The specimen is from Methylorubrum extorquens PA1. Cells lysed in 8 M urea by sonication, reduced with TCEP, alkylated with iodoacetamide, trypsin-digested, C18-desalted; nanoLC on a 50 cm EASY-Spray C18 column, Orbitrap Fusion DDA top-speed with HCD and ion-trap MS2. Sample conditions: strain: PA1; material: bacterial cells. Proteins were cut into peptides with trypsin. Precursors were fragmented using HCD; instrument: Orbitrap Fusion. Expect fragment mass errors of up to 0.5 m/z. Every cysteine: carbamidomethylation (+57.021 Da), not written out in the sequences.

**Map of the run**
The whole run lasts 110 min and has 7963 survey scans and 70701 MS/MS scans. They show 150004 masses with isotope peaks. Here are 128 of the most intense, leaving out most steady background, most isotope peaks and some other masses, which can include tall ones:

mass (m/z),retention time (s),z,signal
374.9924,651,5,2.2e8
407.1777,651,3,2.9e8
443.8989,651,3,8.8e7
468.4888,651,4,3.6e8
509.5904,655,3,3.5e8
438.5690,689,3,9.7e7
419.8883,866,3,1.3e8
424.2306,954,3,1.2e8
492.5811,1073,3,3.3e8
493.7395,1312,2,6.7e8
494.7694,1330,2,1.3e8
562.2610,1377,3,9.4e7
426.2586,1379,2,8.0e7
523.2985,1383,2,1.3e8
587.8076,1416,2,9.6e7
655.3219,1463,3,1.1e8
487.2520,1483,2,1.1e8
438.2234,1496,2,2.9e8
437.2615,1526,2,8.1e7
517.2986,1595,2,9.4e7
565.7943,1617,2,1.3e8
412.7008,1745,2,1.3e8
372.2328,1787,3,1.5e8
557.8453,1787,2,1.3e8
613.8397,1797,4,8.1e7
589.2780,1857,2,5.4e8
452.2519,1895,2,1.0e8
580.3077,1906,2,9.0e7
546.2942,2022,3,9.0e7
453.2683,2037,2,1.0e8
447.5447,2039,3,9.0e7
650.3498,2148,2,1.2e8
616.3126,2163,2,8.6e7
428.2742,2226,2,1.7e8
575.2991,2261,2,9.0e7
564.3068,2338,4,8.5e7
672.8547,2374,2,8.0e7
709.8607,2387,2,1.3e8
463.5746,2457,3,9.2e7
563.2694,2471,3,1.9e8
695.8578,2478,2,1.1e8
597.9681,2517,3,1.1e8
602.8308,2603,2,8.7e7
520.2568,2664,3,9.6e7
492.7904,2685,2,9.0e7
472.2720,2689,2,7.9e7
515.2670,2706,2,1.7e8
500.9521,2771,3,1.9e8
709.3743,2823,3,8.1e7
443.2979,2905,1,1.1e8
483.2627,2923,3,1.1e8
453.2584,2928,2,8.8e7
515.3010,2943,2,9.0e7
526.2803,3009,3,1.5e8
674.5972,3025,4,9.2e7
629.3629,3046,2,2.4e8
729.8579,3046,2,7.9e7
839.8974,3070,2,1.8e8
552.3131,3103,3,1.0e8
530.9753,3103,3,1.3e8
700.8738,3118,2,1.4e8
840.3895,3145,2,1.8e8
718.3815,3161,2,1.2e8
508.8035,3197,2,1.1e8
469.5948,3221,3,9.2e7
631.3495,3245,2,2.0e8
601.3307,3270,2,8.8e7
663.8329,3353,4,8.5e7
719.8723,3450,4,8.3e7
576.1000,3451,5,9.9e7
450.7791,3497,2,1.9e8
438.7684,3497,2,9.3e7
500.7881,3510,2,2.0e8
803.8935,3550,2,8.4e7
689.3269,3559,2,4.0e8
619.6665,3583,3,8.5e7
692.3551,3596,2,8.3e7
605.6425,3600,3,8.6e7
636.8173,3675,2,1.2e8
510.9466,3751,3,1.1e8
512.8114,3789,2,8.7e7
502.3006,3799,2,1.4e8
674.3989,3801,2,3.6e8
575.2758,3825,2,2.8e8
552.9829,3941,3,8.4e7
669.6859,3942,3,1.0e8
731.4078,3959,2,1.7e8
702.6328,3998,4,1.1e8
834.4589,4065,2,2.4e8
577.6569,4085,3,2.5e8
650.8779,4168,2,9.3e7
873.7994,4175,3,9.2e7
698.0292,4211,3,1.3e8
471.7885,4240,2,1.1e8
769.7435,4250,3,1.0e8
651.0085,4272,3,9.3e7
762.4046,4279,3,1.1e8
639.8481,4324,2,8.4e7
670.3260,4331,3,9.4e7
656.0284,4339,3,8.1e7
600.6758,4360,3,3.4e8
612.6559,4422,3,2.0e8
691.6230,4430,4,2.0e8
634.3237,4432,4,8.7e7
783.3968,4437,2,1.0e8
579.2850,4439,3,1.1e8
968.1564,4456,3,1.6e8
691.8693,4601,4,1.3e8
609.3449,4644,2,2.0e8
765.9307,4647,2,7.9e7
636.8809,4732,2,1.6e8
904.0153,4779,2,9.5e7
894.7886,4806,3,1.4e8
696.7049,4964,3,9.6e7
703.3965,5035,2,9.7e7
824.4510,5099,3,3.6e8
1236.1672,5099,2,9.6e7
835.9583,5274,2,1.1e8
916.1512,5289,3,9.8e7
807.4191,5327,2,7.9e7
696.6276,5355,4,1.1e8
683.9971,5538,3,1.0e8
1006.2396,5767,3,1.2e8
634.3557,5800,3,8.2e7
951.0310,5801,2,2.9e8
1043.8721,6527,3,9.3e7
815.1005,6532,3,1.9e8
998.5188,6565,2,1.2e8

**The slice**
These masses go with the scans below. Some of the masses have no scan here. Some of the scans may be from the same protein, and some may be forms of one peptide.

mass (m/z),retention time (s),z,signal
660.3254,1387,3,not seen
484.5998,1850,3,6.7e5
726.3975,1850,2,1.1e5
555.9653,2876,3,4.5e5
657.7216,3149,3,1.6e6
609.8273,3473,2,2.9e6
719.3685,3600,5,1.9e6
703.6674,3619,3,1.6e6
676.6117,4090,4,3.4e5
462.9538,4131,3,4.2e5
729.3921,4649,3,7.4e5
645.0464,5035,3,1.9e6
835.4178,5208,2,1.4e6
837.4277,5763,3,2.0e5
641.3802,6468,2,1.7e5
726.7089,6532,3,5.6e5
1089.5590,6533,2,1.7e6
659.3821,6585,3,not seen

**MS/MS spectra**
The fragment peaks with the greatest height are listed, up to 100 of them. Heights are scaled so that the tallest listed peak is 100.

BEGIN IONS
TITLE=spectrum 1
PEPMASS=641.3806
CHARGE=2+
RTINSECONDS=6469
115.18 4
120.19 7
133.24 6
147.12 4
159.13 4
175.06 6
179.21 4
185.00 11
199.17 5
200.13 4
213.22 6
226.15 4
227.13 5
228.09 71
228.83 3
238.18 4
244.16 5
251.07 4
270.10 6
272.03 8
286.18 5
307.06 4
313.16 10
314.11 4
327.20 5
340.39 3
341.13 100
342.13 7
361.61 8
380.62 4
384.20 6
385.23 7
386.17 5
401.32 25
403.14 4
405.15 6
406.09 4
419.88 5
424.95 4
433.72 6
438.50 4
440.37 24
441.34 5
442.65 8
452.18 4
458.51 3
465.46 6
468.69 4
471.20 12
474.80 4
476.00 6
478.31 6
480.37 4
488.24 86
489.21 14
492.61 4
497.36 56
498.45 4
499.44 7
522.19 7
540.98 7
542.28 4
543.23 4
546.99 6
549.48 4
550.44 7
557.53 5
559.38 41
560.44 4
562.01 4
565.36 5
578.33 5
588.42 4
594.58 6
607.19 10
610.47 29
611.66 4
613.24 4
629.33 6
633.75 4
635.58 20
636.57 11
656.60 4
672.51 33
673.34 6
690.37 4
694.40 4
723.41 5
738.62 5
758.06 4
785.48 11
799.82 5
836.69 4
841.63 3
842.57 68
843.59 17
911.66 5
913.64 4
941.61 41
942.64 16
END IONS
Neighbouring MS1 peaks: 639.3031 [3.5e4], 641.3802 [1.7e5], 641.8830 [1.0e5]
Matched peaks:
* 401.32 = y3 +PER
* 488.24 = y4 +S
* 559.38 = y5 +A
* 672.51 = y6 +I
* 785.48 = y7 +L
* 842.57 = y8 +G
* 941.61 = y9 +V
* 115.18 = b1 +[Carbamyl]-A
* 228.09 = b2 +L
* 341.13 = b3 +I
* 440.37 = b4 +V
* 497.36 = b5 +G
* 610.47 = b6 +L
* 286.18 = y2-H2O
* 542.28 = y5-NH3
* 313.16 = a3
* 471.20 = y4-NH3 or y9²⁺
* 441.34 = b4 iso1
* 489.21 = y4 iso1
* 498.45 = b5 iso1
* 560.44 = y5 iso1
* 611.66 = b6 iso1
* 673.34 = y6 iso1
* 843.59 = y8 iso1
* 942.64 = y9 iso1
First choice: [Carbamyl]-ALIVGLIASPER
ID confidence: fairly confident
Protein: Putative pyruvate, phosphate dikinase regulatory protein (BK022_14095, A0A1S1P4X5, Methylorubrum extorquens)

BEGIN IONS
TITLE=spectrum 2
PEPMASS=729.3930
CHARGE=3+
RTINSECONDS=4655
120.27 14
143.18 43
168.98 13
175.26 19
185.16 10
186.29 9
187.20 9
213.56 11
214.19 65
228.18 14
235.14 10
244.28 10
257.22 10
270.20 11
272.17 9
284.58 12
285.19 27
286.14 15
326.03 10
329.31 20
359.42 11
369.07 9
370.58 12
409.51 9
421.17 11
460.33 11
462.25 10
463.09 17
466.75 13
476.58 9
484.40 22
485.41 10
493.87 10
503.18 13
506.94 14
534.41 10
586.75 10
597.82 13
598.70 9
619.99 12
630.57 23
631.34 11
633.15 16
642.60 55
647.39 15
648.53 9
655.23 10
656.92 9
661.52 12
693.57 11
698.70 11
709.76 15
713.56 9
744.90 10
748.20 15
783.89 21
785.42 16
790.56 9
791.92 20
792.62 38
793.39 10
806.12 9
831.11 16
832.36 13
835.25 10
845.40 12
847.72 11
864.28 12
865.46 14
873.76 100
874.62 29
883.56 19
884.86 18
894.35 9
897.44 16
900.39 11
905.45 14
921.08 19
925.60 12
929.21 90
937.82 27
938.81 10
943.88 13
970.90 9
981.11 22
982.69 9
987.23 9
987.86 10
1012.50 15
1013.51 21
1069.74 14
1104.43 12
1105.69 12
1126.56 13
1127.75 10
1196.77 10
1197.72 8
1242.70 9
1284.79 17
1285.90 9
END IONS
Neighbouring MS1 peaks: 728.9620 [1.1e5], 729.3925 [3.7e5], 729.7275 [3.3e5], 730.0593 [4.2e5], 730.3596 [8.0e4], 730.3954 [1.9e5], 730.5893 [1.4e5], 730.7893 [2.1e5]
Matched peaks:
* 175.26 = y1 +R
* 484.40 = y4 +PLV
* 647.39 = y5 +Y
* 883.56 = y7 +HV
* 1196.77 = y10 +AIE
* 642.60 = y11²⁺ +S
* 791.92 = y14²⁺ +EGI
* 873.76 = y15²⁺ +Y
* 937.82 = y16²⁺ +Q
* 987.23 = y17²⁺ +V
* 143.18 = b2 +AA
* 214.19 = b3 +A
* 257.22 = y2-NH3
* 1197.72 = y10 iso1
First choice: AAAVQYEGISAIEHVYPLVR
ID confidence: confident
Protein: Putative pyruvate, phosphate dikinase regulatory protein (BK022_14095, A0A1S1P4X5, Methylorubrum extorquens)

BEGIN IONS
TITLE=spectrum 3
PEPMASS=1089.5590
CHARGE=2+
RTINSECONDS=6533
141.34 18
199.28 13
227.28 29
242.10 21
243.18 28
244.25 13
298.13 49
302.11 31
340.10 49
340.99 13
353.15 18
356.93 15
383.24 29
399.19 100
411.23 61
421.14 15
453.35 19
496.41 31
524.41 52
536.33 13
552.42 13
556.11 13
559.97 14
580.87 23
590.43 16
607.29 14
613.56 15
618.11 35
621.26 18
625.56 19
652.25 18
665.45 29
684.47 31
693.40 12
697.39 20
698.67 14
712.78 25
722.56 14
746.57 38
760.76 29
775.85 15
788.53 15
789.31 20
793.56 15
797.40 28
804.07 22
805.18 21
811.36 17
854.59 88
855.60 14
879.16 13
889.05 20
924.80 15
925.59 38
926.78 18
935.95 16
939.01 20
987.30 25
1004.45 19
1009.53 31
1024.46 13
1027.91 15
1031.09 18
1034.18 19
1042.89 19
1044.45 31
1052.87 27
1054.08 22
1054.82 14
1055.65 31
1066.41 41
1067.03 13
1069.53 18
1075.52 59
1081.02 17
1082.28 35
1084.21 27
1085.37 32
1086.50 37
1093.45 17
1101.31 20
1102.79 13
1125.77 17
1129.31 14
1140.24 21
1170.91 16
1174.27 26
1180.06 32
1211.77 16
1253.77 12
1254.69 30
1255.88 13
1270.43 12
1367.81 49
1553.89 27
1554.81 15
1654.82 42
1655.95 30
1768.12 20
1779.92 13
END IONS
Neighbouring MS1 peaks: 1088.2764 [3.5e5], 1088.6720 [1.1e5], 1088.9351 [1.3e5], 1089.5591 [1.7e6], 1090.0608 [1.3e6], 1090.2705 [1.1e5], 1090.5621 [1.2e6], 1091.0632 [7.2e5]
Matched peaks:
* 302.11 = y3 +PEG
* 399.19 = y4 +P
* 684.47 = y6 +RE
* 797.40 = y7 +L
* 854.59 = y8 +G
* 925.59 = y9 +A
* 1125.77 = y11 +EA
* 1254.69 = y12 +E
* 1367.81 = y13 +L
* 1553.89 = y14 +W
* 1654.82 = y15 +T
* 1768.12 = y16 +L
* 298.13 = b3 +APE
* 411.23 = b4 +I
* 524.41 = b5 +L
* 625.56 = b6 +T
* 811.36 = b7 +W
* 924.80 = b8 +L
* 1253.77 = b11 +EEA
* 1779.92 = b16
* 607.29 = b6-H2O
* 793.56 = b7-H2O
* 141.34 = a2
* 383.24 = a4
* 496.41 = a5
* 855.60 = y8 iso1
* 926.78 = y9 iso1
* 1255.88 = y12 iso1
* 1554.81 = y14 iso1
* 1655.95 = y15 iso1
First choice: APEILTWLEEAAGLREPPEG
ID confidence: confident
Protein: Response regulator (BK022_16860, A0A1S1P3W7, Methylorubrum extorquens)

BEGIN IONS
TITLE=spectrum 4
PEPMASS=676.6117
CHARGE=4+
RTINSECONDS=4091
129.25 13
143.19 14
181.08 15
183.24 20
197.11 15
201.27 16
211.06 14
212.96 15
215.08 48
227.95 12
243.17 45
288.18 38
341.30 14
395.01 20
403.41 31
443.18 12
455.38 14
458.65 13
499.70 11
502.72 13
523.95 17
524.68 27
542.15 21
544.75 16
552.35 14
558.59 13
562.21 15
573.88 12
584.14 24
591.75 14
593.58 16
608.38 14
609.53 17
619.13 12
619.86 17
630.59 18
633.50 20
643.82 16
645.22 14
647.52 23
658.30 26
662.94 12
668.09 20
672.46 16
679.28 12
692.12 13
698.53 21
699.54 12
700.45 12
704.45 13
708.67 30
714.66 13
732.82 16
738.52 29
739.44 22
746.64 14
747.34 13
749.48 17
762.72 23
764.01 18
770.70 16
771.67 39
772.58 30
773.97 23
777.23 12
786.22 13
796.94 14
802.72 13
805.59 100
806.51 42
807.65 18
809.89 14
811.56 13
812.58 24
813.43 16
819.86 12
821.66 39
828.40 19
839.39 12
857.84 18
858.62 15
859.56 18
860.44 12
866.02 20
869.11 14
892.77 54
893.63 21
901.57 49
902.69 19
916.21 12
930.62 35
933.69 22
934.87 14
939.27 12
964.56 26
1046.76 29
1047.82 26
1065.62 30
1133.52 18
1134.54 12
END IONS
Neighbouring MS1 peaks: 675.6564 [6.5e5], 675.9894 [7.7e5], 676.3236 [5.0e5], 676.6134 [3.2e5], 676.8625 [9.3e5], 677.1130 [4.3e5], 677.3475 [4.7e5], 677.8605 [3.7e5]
Matched peaks:
* 288.18 = y2 +LR
* 609.53 = y5 +HAL
* 708.67 = y6 +V
* 805.59 = y7 +P
* 403.41 = y7²⁺
* 933.69 = y8 +Q
* 1046.76 = y9 +L
* 786.22 = y14²⁺
* 243.17 = b2 +LE
* 443.18 = b4 +EA
* 1133.52 = b10
* 215.08 = a2
* 523.95 = b9²⁺ or y9²⁺
* 672.46 = prec-H2O⁴⁺
* 806.51 = y7 iso1
* 934.87 = y8 iso1
* 1134.54 = b10 iso1
First choice: LEEACRETGSPTLNVLQPVHALLR
ID confidence: confident
Protein: Putative pyruvate, phosphate dikinase regulatory protein (BK022_14095, A0A1S1P4X5, Methylorubrum extorquens)

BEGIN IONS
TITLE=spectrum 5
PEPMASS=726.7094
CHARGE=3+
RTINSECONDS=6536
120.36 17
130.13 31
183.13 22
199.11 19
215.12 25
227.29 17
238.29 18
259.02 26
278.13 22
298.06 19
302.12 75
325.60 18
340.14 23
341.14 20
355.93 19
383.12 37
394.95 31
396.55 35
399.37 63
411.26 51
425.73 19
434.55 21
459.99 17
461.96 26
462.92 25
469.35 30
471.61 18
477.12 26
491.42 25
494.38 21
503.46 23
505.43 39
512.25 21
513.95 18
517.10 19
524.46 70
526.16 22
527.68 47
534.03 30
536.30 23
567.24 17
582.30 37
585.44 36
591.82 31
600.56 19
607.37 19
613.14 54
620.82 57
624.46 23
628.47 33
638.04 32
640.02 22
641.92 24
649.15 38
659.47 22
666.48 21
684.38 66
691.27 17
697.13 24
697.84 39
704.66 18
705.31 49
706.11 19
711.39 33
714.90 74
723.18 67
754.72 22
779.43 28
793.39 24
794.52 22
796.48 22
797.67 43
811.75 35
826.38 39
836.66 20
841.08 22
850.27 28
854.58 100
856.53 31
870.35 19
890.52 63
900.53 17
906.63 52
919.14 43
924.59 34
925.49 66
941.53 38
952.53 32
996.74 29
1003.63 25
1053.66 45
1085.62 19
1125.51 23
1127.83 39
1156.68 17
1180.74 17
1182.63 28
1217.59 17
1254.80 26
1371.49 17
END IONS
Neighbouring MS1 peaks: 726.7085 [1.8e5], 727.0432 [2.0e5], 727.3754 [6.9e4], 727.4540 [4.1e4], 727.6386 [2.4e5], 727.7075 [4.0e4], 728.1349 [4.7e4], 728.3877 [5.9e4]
Same neutral mass as scan 3, at another charge and at about the same time. Shared peaks include that scan's y3, y4, y6, y7, y8, y9, y11 and y12.
Matched peaks:
* 302.12 = y3 +PEG
* 399.37 = y4 +P
* 684.38 = y6 +RE
* 797.67 = y7 +L
* 854.58 = y8 +G
* 925.49 = y9 +A
* 1125.51 = y11 +EA
* 1254.80 = y12 +E
* 298.06 = b3 +APE
* 411.26 = b4 +I
* 524.46 = b5 +L
* 924.59 = b8 +TWL
* 1053.66 = b9 +E
* 1182.63 = b10 +E
* 591.82 = b10²⁺
* 826.38 = b15²⁺
* 890.52 = b16²⁺ +E
* 666.48 = y6-H2O
* 779.43 = y7-H2O
* 607.37 = b6-H2O
* 906.63 = b8-H2O
* 996.74 = y10 or y18-H2O²⁺
First choice: APEILTWLEEAAGLREPPEG
ID confidence: confident
Protein: Response regulator (BK022_16860, A0A1S1P3W7, Methylorubrum extorquens)

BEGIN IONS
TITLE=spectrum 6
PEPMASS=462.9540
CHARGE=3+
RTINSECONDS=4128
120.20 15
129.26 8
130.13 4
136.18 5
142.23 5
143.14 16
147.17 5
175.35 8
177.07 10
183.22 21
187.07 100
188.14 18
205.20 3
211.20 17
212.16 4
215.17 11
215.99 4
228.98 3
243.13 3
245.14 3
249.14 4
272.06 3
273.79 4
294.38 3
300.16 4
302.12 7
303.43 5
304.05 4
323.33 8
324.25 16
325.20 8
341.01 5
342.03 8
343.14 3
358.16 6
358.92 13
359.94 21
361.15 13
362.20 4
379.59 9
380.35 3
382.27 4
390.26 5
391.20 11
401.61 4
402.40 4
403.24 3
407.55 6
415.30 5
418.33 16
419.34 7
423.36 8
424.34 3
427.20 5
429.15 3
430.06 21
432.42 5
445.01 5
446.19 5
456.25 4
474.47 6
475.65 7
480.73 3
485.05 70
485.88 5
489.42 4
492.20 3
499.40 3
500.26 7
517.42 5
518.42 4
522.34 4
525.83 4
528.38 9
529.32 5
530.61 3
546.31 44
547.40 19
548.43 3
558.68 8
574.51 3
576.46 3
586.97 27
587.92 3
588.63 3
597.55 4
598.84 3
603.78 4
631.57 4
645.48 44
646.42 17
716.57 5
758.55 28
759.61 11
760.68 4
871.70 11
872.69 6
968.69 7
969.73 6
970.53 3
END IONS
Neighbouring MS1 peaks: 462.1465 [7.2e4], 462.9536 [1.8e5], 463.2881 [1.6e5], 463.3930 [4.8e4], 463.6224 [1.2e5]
Matched peaks:
* 147.17 = y1 +K
* 390.26 = y3 +SR
* 489.42 = y4 +V
* 546.31 = y5 +G
* 645.48 = y6 +V
* 758.55 = y7 +L
* 871.70 = y8 +L
* 968.69 = y9 +P
* 485.05 = y9²⁺
* 586.97 = y11²⁺ +GF
* 215.17 = b2 +TL
* 528.38 = y5-H2O
* 187.07 = a2
* 120.20 = imm F
* 547.40 = y5 iso1
* 646.42 = y6 iso1
* 759.61 = y7 iso1
* 872.69 = y8 iso1
First choice: TLGFPLLVGVSRK
ID confidence: confident
Protein: Dihydropteroate synthase (BK022_03730, A0A1S1P916, Methylorubrum extorquens)

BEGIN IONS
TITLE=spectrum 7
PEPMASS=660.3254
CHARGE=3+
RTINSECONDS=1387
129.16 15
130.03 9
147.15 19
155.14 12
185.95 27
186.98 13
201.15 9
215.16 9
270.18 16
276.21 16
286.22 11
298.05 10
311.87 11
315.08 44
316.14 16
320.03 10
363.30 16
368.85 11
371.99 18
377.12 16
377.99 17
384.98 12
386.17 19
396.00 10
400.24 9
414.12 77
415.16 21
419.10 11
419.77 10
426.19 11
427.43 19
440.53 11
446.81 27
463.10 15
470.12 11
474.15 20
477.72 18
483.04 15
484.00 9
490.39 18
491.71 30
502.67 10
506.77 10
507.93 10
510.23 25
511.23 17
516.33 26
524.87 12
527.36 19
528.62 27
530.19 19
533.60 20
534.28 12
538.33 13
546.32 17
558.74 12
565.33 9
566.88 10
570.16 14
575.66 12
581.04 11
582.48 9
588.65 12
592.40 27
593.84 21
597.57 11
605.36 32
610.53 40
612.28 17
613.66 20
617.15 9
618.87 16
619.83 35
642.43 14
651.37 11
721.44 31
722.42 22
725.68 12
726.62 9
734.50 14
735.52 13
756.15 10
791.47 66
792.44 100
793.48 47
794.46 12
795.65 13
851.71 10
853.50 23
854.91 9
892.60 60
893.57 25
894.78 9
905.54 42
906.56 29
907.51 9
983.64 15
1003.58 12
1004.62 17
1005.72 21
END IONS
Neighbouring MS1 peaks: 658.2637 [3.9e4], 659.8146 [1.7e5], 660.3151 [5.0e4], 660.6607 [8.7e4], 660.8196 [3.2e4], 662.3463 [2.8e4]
Matched peaks: none made
First choice: unidentified

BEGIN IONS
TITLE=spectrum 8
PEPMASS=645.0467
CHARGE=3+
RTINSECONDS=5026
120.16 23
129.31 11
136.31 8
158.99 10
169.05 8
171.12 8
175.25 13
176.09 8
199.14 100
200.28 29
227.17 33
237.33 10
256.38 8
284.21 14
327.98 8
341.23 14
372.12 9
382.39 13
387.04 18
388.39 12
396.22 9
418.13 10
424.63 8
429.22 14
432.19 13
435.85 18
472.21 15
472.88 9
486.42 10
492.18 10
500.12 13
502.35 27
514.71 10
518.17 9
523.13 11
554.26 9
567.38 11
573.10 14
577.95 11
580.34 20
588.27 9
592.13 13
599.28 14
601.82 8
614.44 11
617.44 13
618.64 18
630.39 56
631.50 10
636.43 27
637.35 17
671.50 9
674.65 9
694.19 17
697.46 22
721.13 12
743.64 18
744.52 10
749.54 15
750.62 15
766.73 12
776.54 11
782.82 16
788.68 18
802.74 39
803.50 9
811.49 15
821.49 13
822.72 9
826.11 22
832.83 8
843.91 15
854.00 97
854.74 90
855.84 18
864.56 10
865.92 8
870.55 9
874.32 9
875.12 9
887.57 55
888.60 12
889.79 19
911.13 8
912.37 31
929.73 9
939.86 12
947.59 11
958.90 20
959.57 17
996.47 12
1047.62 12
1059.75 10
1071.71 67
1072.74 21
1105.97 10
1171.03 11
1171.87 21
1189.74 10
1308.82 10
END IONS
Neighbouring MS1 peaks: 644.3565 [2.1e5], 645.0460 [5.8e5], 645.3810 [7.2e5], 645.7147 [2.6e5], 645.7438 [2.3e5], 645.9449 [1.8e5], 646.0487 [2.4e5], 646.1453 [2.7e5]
Matched peaks:
* 175.25 = y1 +R
* 502.35 = y4 +DIV
* 630.39 = y6 +GA
* 743.64 = y7 +L
* 887.57 = y9 +GS
* 1071.71 = y11 +LA
* 854.00 = y18²⁺
* 227.17 = b2 +LI
* 284.21 = b3 +G
* 382.39 = b8²⁺
* 870.55 = y9-NH3
* 199.14 = a2
* 631.50 = y6 iso1
* 744.52 = y7 iso1
* 888.60 = y9 iso1
* 1072.74 = y11 iso1
First choice: LIGSLAAHVLAGSLGADIVR
ID confidence: confident
Protein: Dihydropteroate synthase (BK022_03730, A0A1S1P916, Methylorubrum extorquens)

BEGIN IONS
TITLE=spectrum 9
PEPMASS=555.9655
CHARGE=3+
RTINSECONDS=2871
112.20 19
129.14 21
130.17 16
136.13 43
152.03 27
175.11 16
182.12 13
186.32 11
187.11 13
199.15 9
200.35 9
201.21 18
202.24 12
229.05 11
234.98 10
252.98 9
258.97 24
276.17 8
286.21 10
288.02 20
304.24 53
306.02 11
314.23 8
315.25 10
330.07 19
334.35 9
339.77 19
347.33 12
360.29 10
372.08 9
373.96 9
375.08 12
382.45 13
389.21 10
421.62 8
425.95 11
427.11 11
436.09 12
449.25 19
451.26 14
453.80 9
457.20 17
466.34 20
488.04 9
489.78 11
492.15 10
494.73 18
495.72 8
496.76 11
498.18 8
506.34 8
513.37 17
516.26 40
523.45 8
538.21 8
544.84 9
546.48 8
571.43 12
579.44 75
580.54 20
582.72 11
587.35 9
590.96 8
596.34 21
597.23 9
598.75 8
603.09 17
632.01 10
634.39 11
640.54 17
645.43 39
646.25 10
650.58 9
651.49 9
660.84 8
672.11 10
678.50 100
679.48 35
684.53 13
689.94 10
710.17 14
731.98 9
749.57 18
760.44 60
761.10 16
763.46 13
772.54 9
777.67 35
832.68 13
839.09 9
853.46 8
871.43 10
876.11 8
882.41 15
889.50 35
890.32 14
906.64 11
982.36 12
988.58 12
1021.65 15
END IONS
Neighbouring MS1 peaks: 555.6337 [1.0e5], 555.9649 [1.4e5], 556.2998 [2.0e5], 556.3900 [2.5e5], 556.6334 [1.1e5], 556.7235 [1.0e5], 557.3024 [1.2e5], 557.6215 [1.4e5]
Matched peaks:
* 175.11 = y1 +R
* 304.24 = y2 +E
* 516.26 = y4 +PD
* 645.43 = y5 +E
* 760.44 = y6 +D
* 889.50 = y7 +E
* 988.58 = y8 +V
* 494.73 = y8²⁺
* 466.34 = b4
* 579.44 = b5 +L
* 678.50 = b6 +V
* 777.67 = b7 +V
* 906.64 = b8 +E
* 453.80 = b8²⁺
* 1021.65 = b9 +D
* 129.14 = a1
* 580.54 = b5 iso1
* 646.25 = y5 iso1
* 679.48 = b6 iso1
* 890.32 = y7 iso1
First choice: RPVILVVEDEPDER
ID confidence: confident
Protein: Response regulator (BK022_16860, A0A1S1P3W7, Methylorubrum extorquens)

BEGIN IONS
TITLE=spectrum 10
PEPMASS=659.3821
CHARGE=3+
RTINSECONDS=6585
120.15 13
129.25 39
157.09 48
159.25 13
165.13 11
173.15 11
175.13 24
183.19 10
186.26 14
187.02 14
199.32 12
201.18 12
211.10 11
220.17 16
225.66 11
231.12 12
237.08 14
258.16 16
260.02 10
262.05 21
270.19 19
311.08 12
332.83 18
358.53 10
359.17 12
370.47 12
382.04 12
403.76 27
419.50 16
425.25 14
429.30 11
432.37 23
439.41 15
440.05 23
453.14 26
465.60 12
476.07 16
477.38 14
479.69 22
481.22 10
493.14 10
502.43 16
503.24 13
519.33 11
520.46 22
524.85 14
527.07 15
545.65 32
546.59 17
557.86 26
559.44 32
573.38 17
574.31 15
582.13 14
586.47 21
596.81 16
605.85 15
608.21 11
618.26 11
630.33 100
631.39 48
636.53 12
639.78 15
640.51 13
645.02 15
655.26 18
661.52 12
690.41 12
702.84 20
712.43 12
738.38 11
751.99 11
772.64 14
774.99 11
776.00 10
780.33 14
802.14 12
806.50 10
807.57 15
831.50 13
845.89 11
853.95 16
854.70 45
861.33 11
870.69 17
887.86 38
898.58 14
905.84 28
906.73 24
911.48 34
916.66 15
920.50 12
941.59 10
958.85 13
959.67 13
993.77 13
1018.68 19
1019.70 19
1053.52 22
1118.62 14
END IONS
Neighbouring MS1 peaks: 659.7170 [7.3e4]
Against scan 8, this peptide measures about 43.01 Da heavier. The peaks in common include scan 8's y1, y4, y6, y9 and y18²⁺. Moved by the same mass: scan 8's b2 to 270.19.
Matched peaks:
* 175.13 = y1 +R
* 502.43 = y4 +DIV
* 573.38 = y5 +A
* 630.33 = y6 +G
* 887.86 = y9 +GSL
* 853.95 = y18²⁺
* 157.09 = b1 +[Carbamyl]-L
* 270.19 = b2 +I
* 806.50 = b8
* 1018.68 = b10 +VL
* 545.65 = b11²⁺ +A
* 129.25 = a1
* 631.39 = y6 iso1
First choice: [Carbamyl]-LIGSLAAHVLAGSLGADIVR
ID confidence: fairly confident
Protein: Dihydropteroate synthase (BK022_03730, A0A1S1P916, Methylorubrum extorquens)

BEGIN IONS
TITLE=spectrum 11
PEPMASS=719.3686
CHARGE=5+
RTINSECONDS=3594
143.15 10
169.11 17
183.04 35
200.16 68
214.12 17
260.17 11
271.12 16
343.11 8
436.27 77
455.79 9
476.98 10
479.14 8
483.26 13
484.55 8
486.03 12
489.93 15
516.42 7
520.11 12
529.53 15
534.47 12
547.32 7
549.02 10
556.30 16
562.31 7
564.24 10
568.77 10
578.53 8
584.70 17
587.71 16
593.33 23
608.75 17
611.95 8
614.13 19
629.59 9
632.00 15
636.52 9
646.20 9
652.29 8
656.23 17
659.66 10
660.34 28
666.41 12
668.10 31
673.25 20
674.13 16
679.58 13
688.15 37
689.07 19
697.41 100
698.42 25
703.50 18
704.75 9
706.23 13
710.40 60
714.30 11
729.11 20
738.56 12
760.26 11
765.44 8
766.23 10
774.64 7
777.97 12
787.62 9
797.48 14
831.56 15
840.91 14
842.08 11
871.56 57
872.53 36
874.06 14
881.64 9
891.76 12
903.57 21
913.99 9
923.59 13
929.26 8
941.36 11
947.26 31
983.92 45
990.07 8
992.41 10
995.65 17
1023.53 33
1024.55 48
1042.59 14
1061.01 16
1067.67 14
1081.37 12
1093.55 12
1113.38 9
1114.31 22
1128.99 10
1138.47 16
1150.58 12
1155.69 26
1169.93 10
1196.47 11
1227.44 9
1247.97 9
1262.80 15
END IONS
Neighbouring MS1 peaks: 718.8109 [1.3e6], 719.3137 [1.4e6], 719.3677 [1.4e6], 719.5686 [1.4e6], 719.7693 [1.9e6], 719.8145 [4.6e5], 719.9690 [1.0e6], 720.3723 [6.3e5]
Matched peaks:
* 703.50 = y6
* 871.56 = y8 +PA
* 436.27 = y8²⁺
* 486.03 = y9²⁺ +V
* 995.65 = y19²⁺
* 1138.47 = y22²⁺ +DIG
* 1023.53 = y30³⁺
* 200.16 = b2 +AQ
* 271.12 = b3 +A
* 1067.67 = y10 or b22²⁺
* 872.53 = y8 iso1
First choice: AQAAALTEAGAHILDIGGESTRPGHTPVPAAEEQAR
ID confidence: fairly confident
Protein: Dihydropteroate synthase (BK022_03730, A0A1S1P916, Methylorubrum extorquens)

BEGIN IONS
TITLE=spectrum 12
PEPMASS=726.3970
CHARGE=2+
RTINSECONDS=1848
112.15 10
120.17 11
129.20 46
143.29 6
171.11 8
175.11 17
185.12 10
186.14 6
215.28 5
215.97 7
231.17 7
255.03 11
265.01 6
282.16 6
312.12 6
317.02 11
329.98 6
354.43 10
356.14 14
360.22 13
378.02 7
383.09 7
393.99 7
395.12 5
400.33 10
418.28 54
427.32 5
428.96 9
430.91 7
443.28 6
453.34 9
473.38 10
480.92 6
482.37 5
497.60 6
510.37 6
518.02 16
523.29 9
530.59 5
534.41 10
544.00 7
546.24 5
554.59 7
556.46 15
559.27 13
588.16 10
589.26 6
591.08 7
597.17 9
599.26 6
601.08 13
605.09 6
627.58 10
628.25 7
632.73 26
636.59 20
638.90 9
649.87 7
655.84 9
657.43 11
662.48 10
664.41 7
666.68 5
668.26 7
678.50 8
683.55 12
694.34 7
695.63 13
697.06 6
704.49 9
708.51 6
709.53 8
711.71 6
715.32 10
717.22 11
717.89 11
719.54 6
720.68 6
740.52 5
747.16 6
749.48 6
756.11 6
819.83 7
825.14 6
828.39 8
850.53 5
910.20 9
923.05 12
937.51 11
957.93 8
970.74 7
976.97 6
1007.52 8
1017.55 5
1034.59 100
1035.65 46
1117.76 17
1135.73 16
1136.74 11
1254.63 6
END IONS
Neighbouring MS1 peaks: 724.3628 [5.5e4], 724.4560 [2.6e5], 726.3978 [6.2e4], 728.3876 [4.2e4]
Matched peaks:
* 175.11 = y1 +R
* 360.22 = y3 +AN
* 473.38 = y4 +L
* 749.48 = y6 +IY
* 937.51 = y8 +TS
* 1034.59 = y9 +P
* 518.02 = y9²⁺
* 1135.73 = y10 +T
* 418.28 = b4
* 1017.55 = y9-NH3
* 171.11 = b2-H2O
* 400.33 = b4-H2O
* 599.26 = b6-NH3
* 717.22 = prec-H2O²⁺
* 1035.65 = y9 iso1
* 1136.74 = y10 iso1
First choice: TSKTPTSIYLANR
ID confidence: confident
Protein: Putative pyruvate, phosphate dikinase regulatory protein (BK022_14095, A0A1S1P4X5, Methylorubrum extorquens)

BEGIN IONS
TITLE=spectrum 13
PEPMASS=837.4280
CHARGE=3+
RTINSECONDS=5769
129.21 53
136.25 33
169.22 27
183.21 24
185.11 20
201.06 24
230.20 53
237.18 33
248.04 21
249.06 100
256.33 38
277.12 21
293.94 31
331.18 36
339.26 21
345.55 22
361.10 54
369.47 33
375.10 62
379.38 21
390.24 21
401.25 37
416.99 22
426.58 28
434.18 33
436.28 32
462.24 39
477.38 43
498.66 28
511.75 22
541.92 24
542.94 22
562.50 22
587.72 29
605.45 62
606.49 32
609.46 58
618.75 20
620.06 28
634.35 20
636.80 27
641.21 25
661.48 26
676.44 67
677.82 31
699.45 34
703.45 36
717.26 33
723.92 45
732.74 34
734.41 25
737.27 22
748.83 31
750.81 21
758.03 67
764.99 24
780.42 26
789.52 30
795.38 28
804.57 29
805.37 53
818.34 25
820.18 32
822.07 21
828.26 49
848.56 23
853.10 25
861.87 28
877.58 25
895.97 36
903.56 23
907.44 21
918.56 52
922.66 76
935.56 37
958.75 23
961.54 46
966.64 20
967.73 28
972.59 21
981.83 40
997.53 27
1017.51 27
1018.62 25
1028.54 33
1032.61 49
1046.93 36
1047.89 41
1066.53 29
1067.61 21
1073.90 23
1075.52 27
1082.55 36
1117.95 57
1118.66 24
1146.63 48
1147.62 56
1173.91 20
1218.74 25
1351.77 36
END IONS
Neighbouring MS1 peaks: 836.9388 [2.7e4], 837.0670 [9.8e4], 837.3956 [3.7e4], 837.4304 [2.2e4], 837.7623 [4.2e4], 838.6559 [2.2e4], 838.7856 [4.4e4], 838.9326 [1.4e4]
Matched peaks:
* 605.45 = y5
* 676.44 = y6 +A
* 805.37 = y7 +E
* 918.56 = y8 +I
* 1017.51 = y9 +V
* 1146.63 = y10 +E
* 804.57 = y14²⁺
* 1046.93 = y18²⁺
* 1117.95 = y20²⁺ +AA
* 277.12 = b2 +YL
* 661.48 = b6
* 903.56 = b8 +LE
* 1032.61 = b9 +E
* 609.46 = b11²⁺ +KG
* 401.25 = b4-H2O
* 136.25 = imm Y
* 606.49 = y5 iso1
First choice: YLAAELLEEKGFEVIEAETAER
ID confidence: confident
Protein: Response regulator (BK022_16860, A0A1S1P3W7, Methylorubrum extorquens)

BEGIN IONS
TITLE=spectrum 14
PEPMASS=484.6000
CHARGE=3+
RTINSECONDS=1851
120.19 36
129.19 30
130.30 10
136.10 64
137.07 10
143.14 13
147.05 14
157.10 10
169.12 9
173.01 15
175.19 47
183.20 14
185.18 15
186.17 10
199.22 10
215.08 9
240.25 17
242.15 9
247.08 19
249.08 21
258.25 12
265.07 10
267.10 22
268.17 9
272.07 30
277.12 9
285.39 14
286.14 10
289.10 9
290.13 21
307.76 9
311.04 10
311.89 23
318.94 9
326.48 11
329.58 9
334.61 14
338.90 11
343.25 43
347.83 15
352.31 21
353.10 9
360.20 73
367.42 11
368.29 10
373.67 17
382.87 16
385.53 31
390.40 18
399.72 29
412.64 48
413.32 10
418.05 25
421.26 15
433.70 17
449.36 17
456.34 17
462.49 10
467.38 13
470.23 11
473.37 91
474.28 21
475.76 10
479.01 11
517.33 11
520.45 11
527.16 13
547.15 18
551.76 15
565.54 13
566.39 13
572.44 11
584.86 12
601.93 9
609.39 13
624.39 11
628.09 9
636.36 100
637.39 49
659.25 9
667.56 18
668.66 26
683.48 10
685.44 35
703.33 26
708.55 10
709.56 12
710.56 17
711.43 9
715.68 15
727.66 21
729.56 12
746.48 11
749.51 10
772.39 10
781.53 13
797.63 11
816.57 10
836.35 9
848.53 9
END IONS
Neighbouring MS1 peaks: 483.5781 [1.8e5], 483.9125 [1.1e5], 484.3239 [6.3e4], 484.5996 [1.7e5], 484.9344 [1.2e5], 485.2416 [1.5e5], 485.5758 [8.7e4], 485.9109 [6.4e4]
The same neutral mass as scan 12, at another charge and at about the same time. Recurring here: that scan's y1, y3, y4 and y6.
Matched peaks:
* 175.19 = y1 +R
* 360.20 = y3 +AN
* 473.37 = y4 +L
* 636.36 = y5 +Y
* 749.51 = y6 +I
* 836.35 = y7 +S
* 703.33 = b7
* 352.31 = b7²⁺
* 816.57 = b8 +I
* 289.10 = y2 or a3
* 343.25 = b7-H2O²⁺ or y3-NH3
* 136.10 = imm Y
* 474.28 = y4 iso1
* 637.39 = y5 iso1
First choice: TSKTPTSIYLANR
ID confidence: confident
Protein: Putative pyruvate, phosphate dikinase regulatory protein (BK022_14095, A0A1S1P4X5, Methylorubrum extorquens)

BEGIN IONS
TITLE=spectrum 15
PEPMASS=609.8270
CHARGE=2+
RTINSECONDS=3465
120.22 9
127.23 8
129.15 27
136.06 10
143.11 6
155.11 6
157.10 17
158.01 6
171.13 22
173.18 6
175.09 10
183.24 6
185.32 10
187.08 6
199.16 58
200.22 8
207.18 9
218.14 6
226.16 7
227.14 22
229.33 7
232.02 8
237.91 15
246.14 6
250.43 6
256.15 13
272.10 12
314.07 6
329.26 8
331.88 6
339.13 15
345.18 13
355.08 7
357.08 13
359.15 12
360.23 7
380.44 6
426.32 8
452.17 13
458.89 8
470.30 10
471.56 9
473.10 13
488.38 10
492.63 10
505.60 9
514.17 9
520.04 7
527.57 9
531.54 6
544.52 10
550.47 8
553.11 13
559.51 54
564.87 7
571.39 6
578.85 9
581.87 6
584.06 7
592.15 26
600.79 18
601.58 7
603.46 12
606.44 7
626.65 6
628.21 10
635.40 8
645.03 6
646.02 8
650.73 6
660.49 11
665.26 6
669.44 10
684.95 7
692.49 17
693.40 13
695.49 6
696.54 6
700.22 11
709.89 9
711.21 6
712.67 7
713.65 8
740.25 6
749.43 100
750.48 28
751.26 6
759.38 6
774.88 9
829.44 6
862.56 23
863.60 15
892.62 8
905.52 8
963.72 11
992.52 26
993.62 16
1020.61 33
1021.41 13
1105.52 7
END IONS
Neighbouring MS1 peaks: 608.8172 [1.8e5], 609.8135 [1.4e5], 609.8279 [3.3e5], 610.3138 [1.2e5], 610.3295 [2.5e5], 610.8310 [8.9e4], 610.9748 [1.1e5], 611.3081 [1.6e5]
Matched peaks:
* 175.09 = y1 +R
* 246.14 = y2 +A
* 359.15 = y3 +L
* 488.38 = y4 +E
* 635.40 = y5 +F
* 692.49 = y6 +G
* 749.43 = y7 +G
* 862.56 = y8 +I
* 963.72 = y9 +T
* 1020.61 = y10 +G
* 559.51 = y11²⁺ +P
* 199.16 = b2 +TP
* 256.15 = b3 +G
* 357.08 = b4 +T
* 470.30 = b5 +I
* 157.10 = y1-H2O
* 339.13 = b4-H2O
* 171.13 = a2
* 329.26 = a4
* 600.79 = prec-H2O²⁺
* 120.22 = imm F
* 750.48 = y7 iso1
* 863.60 = y8 iso1
* 1021.41 = y10 iso1
First choice: TPGTIGGFELAR
ID confidence: confident
Protein: Response regulator (BK022_16860, A0A1S1P3W7, Methylorubrum extorquens)

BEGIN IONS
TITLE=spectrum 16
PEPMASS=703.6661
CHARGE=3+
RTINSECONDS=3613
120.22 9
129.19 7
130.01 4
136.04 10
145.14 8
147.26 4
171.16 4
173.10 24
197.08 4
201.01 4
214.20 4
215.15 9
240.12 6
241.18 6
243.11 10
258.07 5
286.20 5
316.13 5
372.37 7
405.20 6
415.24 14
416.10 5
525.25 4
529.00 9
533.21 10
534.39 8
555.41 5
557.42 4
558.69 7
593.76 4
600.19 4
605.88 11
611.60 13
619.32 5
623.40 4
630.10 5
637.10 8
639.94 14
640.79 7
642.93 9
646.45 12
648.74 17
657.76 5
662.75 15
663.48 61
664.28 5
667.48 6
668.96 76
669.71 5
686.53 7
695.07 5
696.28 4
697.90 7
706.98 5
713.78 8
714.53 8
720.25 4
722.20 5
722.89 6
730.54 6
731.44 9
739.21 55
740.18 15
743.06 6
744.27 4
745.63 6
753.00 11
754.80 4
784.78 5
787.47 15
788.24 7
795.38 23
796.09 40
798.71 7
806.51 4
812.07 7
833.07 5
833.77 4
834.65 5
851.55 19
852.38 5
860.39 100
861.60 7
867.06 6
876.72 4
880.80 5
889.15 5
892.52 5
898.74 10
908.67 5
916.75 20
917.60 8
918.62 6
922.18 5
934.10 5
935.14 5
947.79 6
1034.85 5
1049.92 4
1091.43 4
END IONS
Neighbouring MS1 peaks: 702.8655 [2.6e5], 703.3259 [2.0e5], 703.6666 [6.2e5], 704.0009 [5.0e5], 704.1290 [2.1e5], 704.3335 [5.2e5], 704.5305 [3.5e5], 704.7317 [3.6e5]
Matched peaks: none made
First choice: unidentified

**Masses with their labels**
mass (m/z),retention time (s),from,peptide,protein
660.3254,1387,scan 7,not assigned,-
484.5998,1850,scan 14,TSKTPTSIYLANR,"Putative pyruvate, phosphate dikinase regulatory protein (A0A1S1P4X5)"
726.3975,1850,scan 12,TSKTPTSIYLANR,"Putative pyruvate, phosphate dikinase regulatory protein (A0A1S1P4X5)"
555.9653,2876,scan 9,RPVILVVEDEPDER,Response regulator (A0A1S1P3W7)
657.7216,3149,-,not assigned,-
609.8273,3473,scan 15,TPGTIGGFELAR,Response regulator (A0A1S1P3W7)
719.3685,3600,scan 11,AQAAALTEAGAHILDIGGESTRPGHTPVPAAEEQAR,Dihydropteroate synthase (A0A1S1P916)
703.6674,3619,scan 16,not assigned,-
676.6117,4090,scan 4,LEEACRETGSPTLNVLQPVHALLR,"Putative pyruvate, phosphate dikinase regulatory protein (A0A1S1P4X5)"
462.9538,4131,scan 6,TLGFPLLVGVSRK,Dihydropteroate synthase (A0A1S1P916)
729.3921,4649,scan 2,AAAVQYEGISAIEHVYPLVR,"Putative pyruvate, phosphate dikinase regulatory protein (A0A1S1P4X5)"
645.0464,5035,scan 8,LIGSLAAHVLAGSLGADIVR,Dihydropteroate synthase (A0A1S1P916)
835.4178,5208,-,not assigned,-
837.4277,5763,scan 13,YLAAELLEEKGFEVIEAETAER,Response regulator (A0A1S1P3W7)
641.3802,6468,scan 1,[Carbamyl]-ALIVGLIASPER,"Putative pyruvate, phosphate dikinase regulatory protein (A0A1S1P4X5)"
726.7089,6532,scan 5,APEILTWLEEAAGLREPPEG,Response regulator (A0A1S1P3W7)
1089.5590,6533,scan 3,APEILTWLEEAAGLREPPEG,Response regulator (A0A1S1P3W7)
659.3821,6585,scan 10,[Carbamyl]-LIGSLAAHVLAGSLGADIVR,Dihydropteroate synthase (A0A1S1P916)

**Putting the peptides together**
- Scans 1, 2, 4, 12 and 14: 4 peptides of Putative pyruvate, phosphate dikinase regulatory protein (BK022_14095, A0A1S1P4X5, Methylorubrum extorquens). These scans cover residues 25-44, 76-99, 155-167 and 192-203 of its 276 residues.
- Scans 3, 5, 9, 13 and 15: 4 peptides of Response regulator (BK022_16860, A0A1S1P3W7, Methylorubrum extorquens). These scans cover residues 10-45, 66-77 and 115-134 of its 134 residues.
- Scans 6, 8, 10 and 11: 3 peptides of Dihydropteroate synthase (BK022_03730, A0A1S1P916, Methylorubrum extorquens). These scans cover residues 50-85, 212-224 and 241-260 of its 289 residues.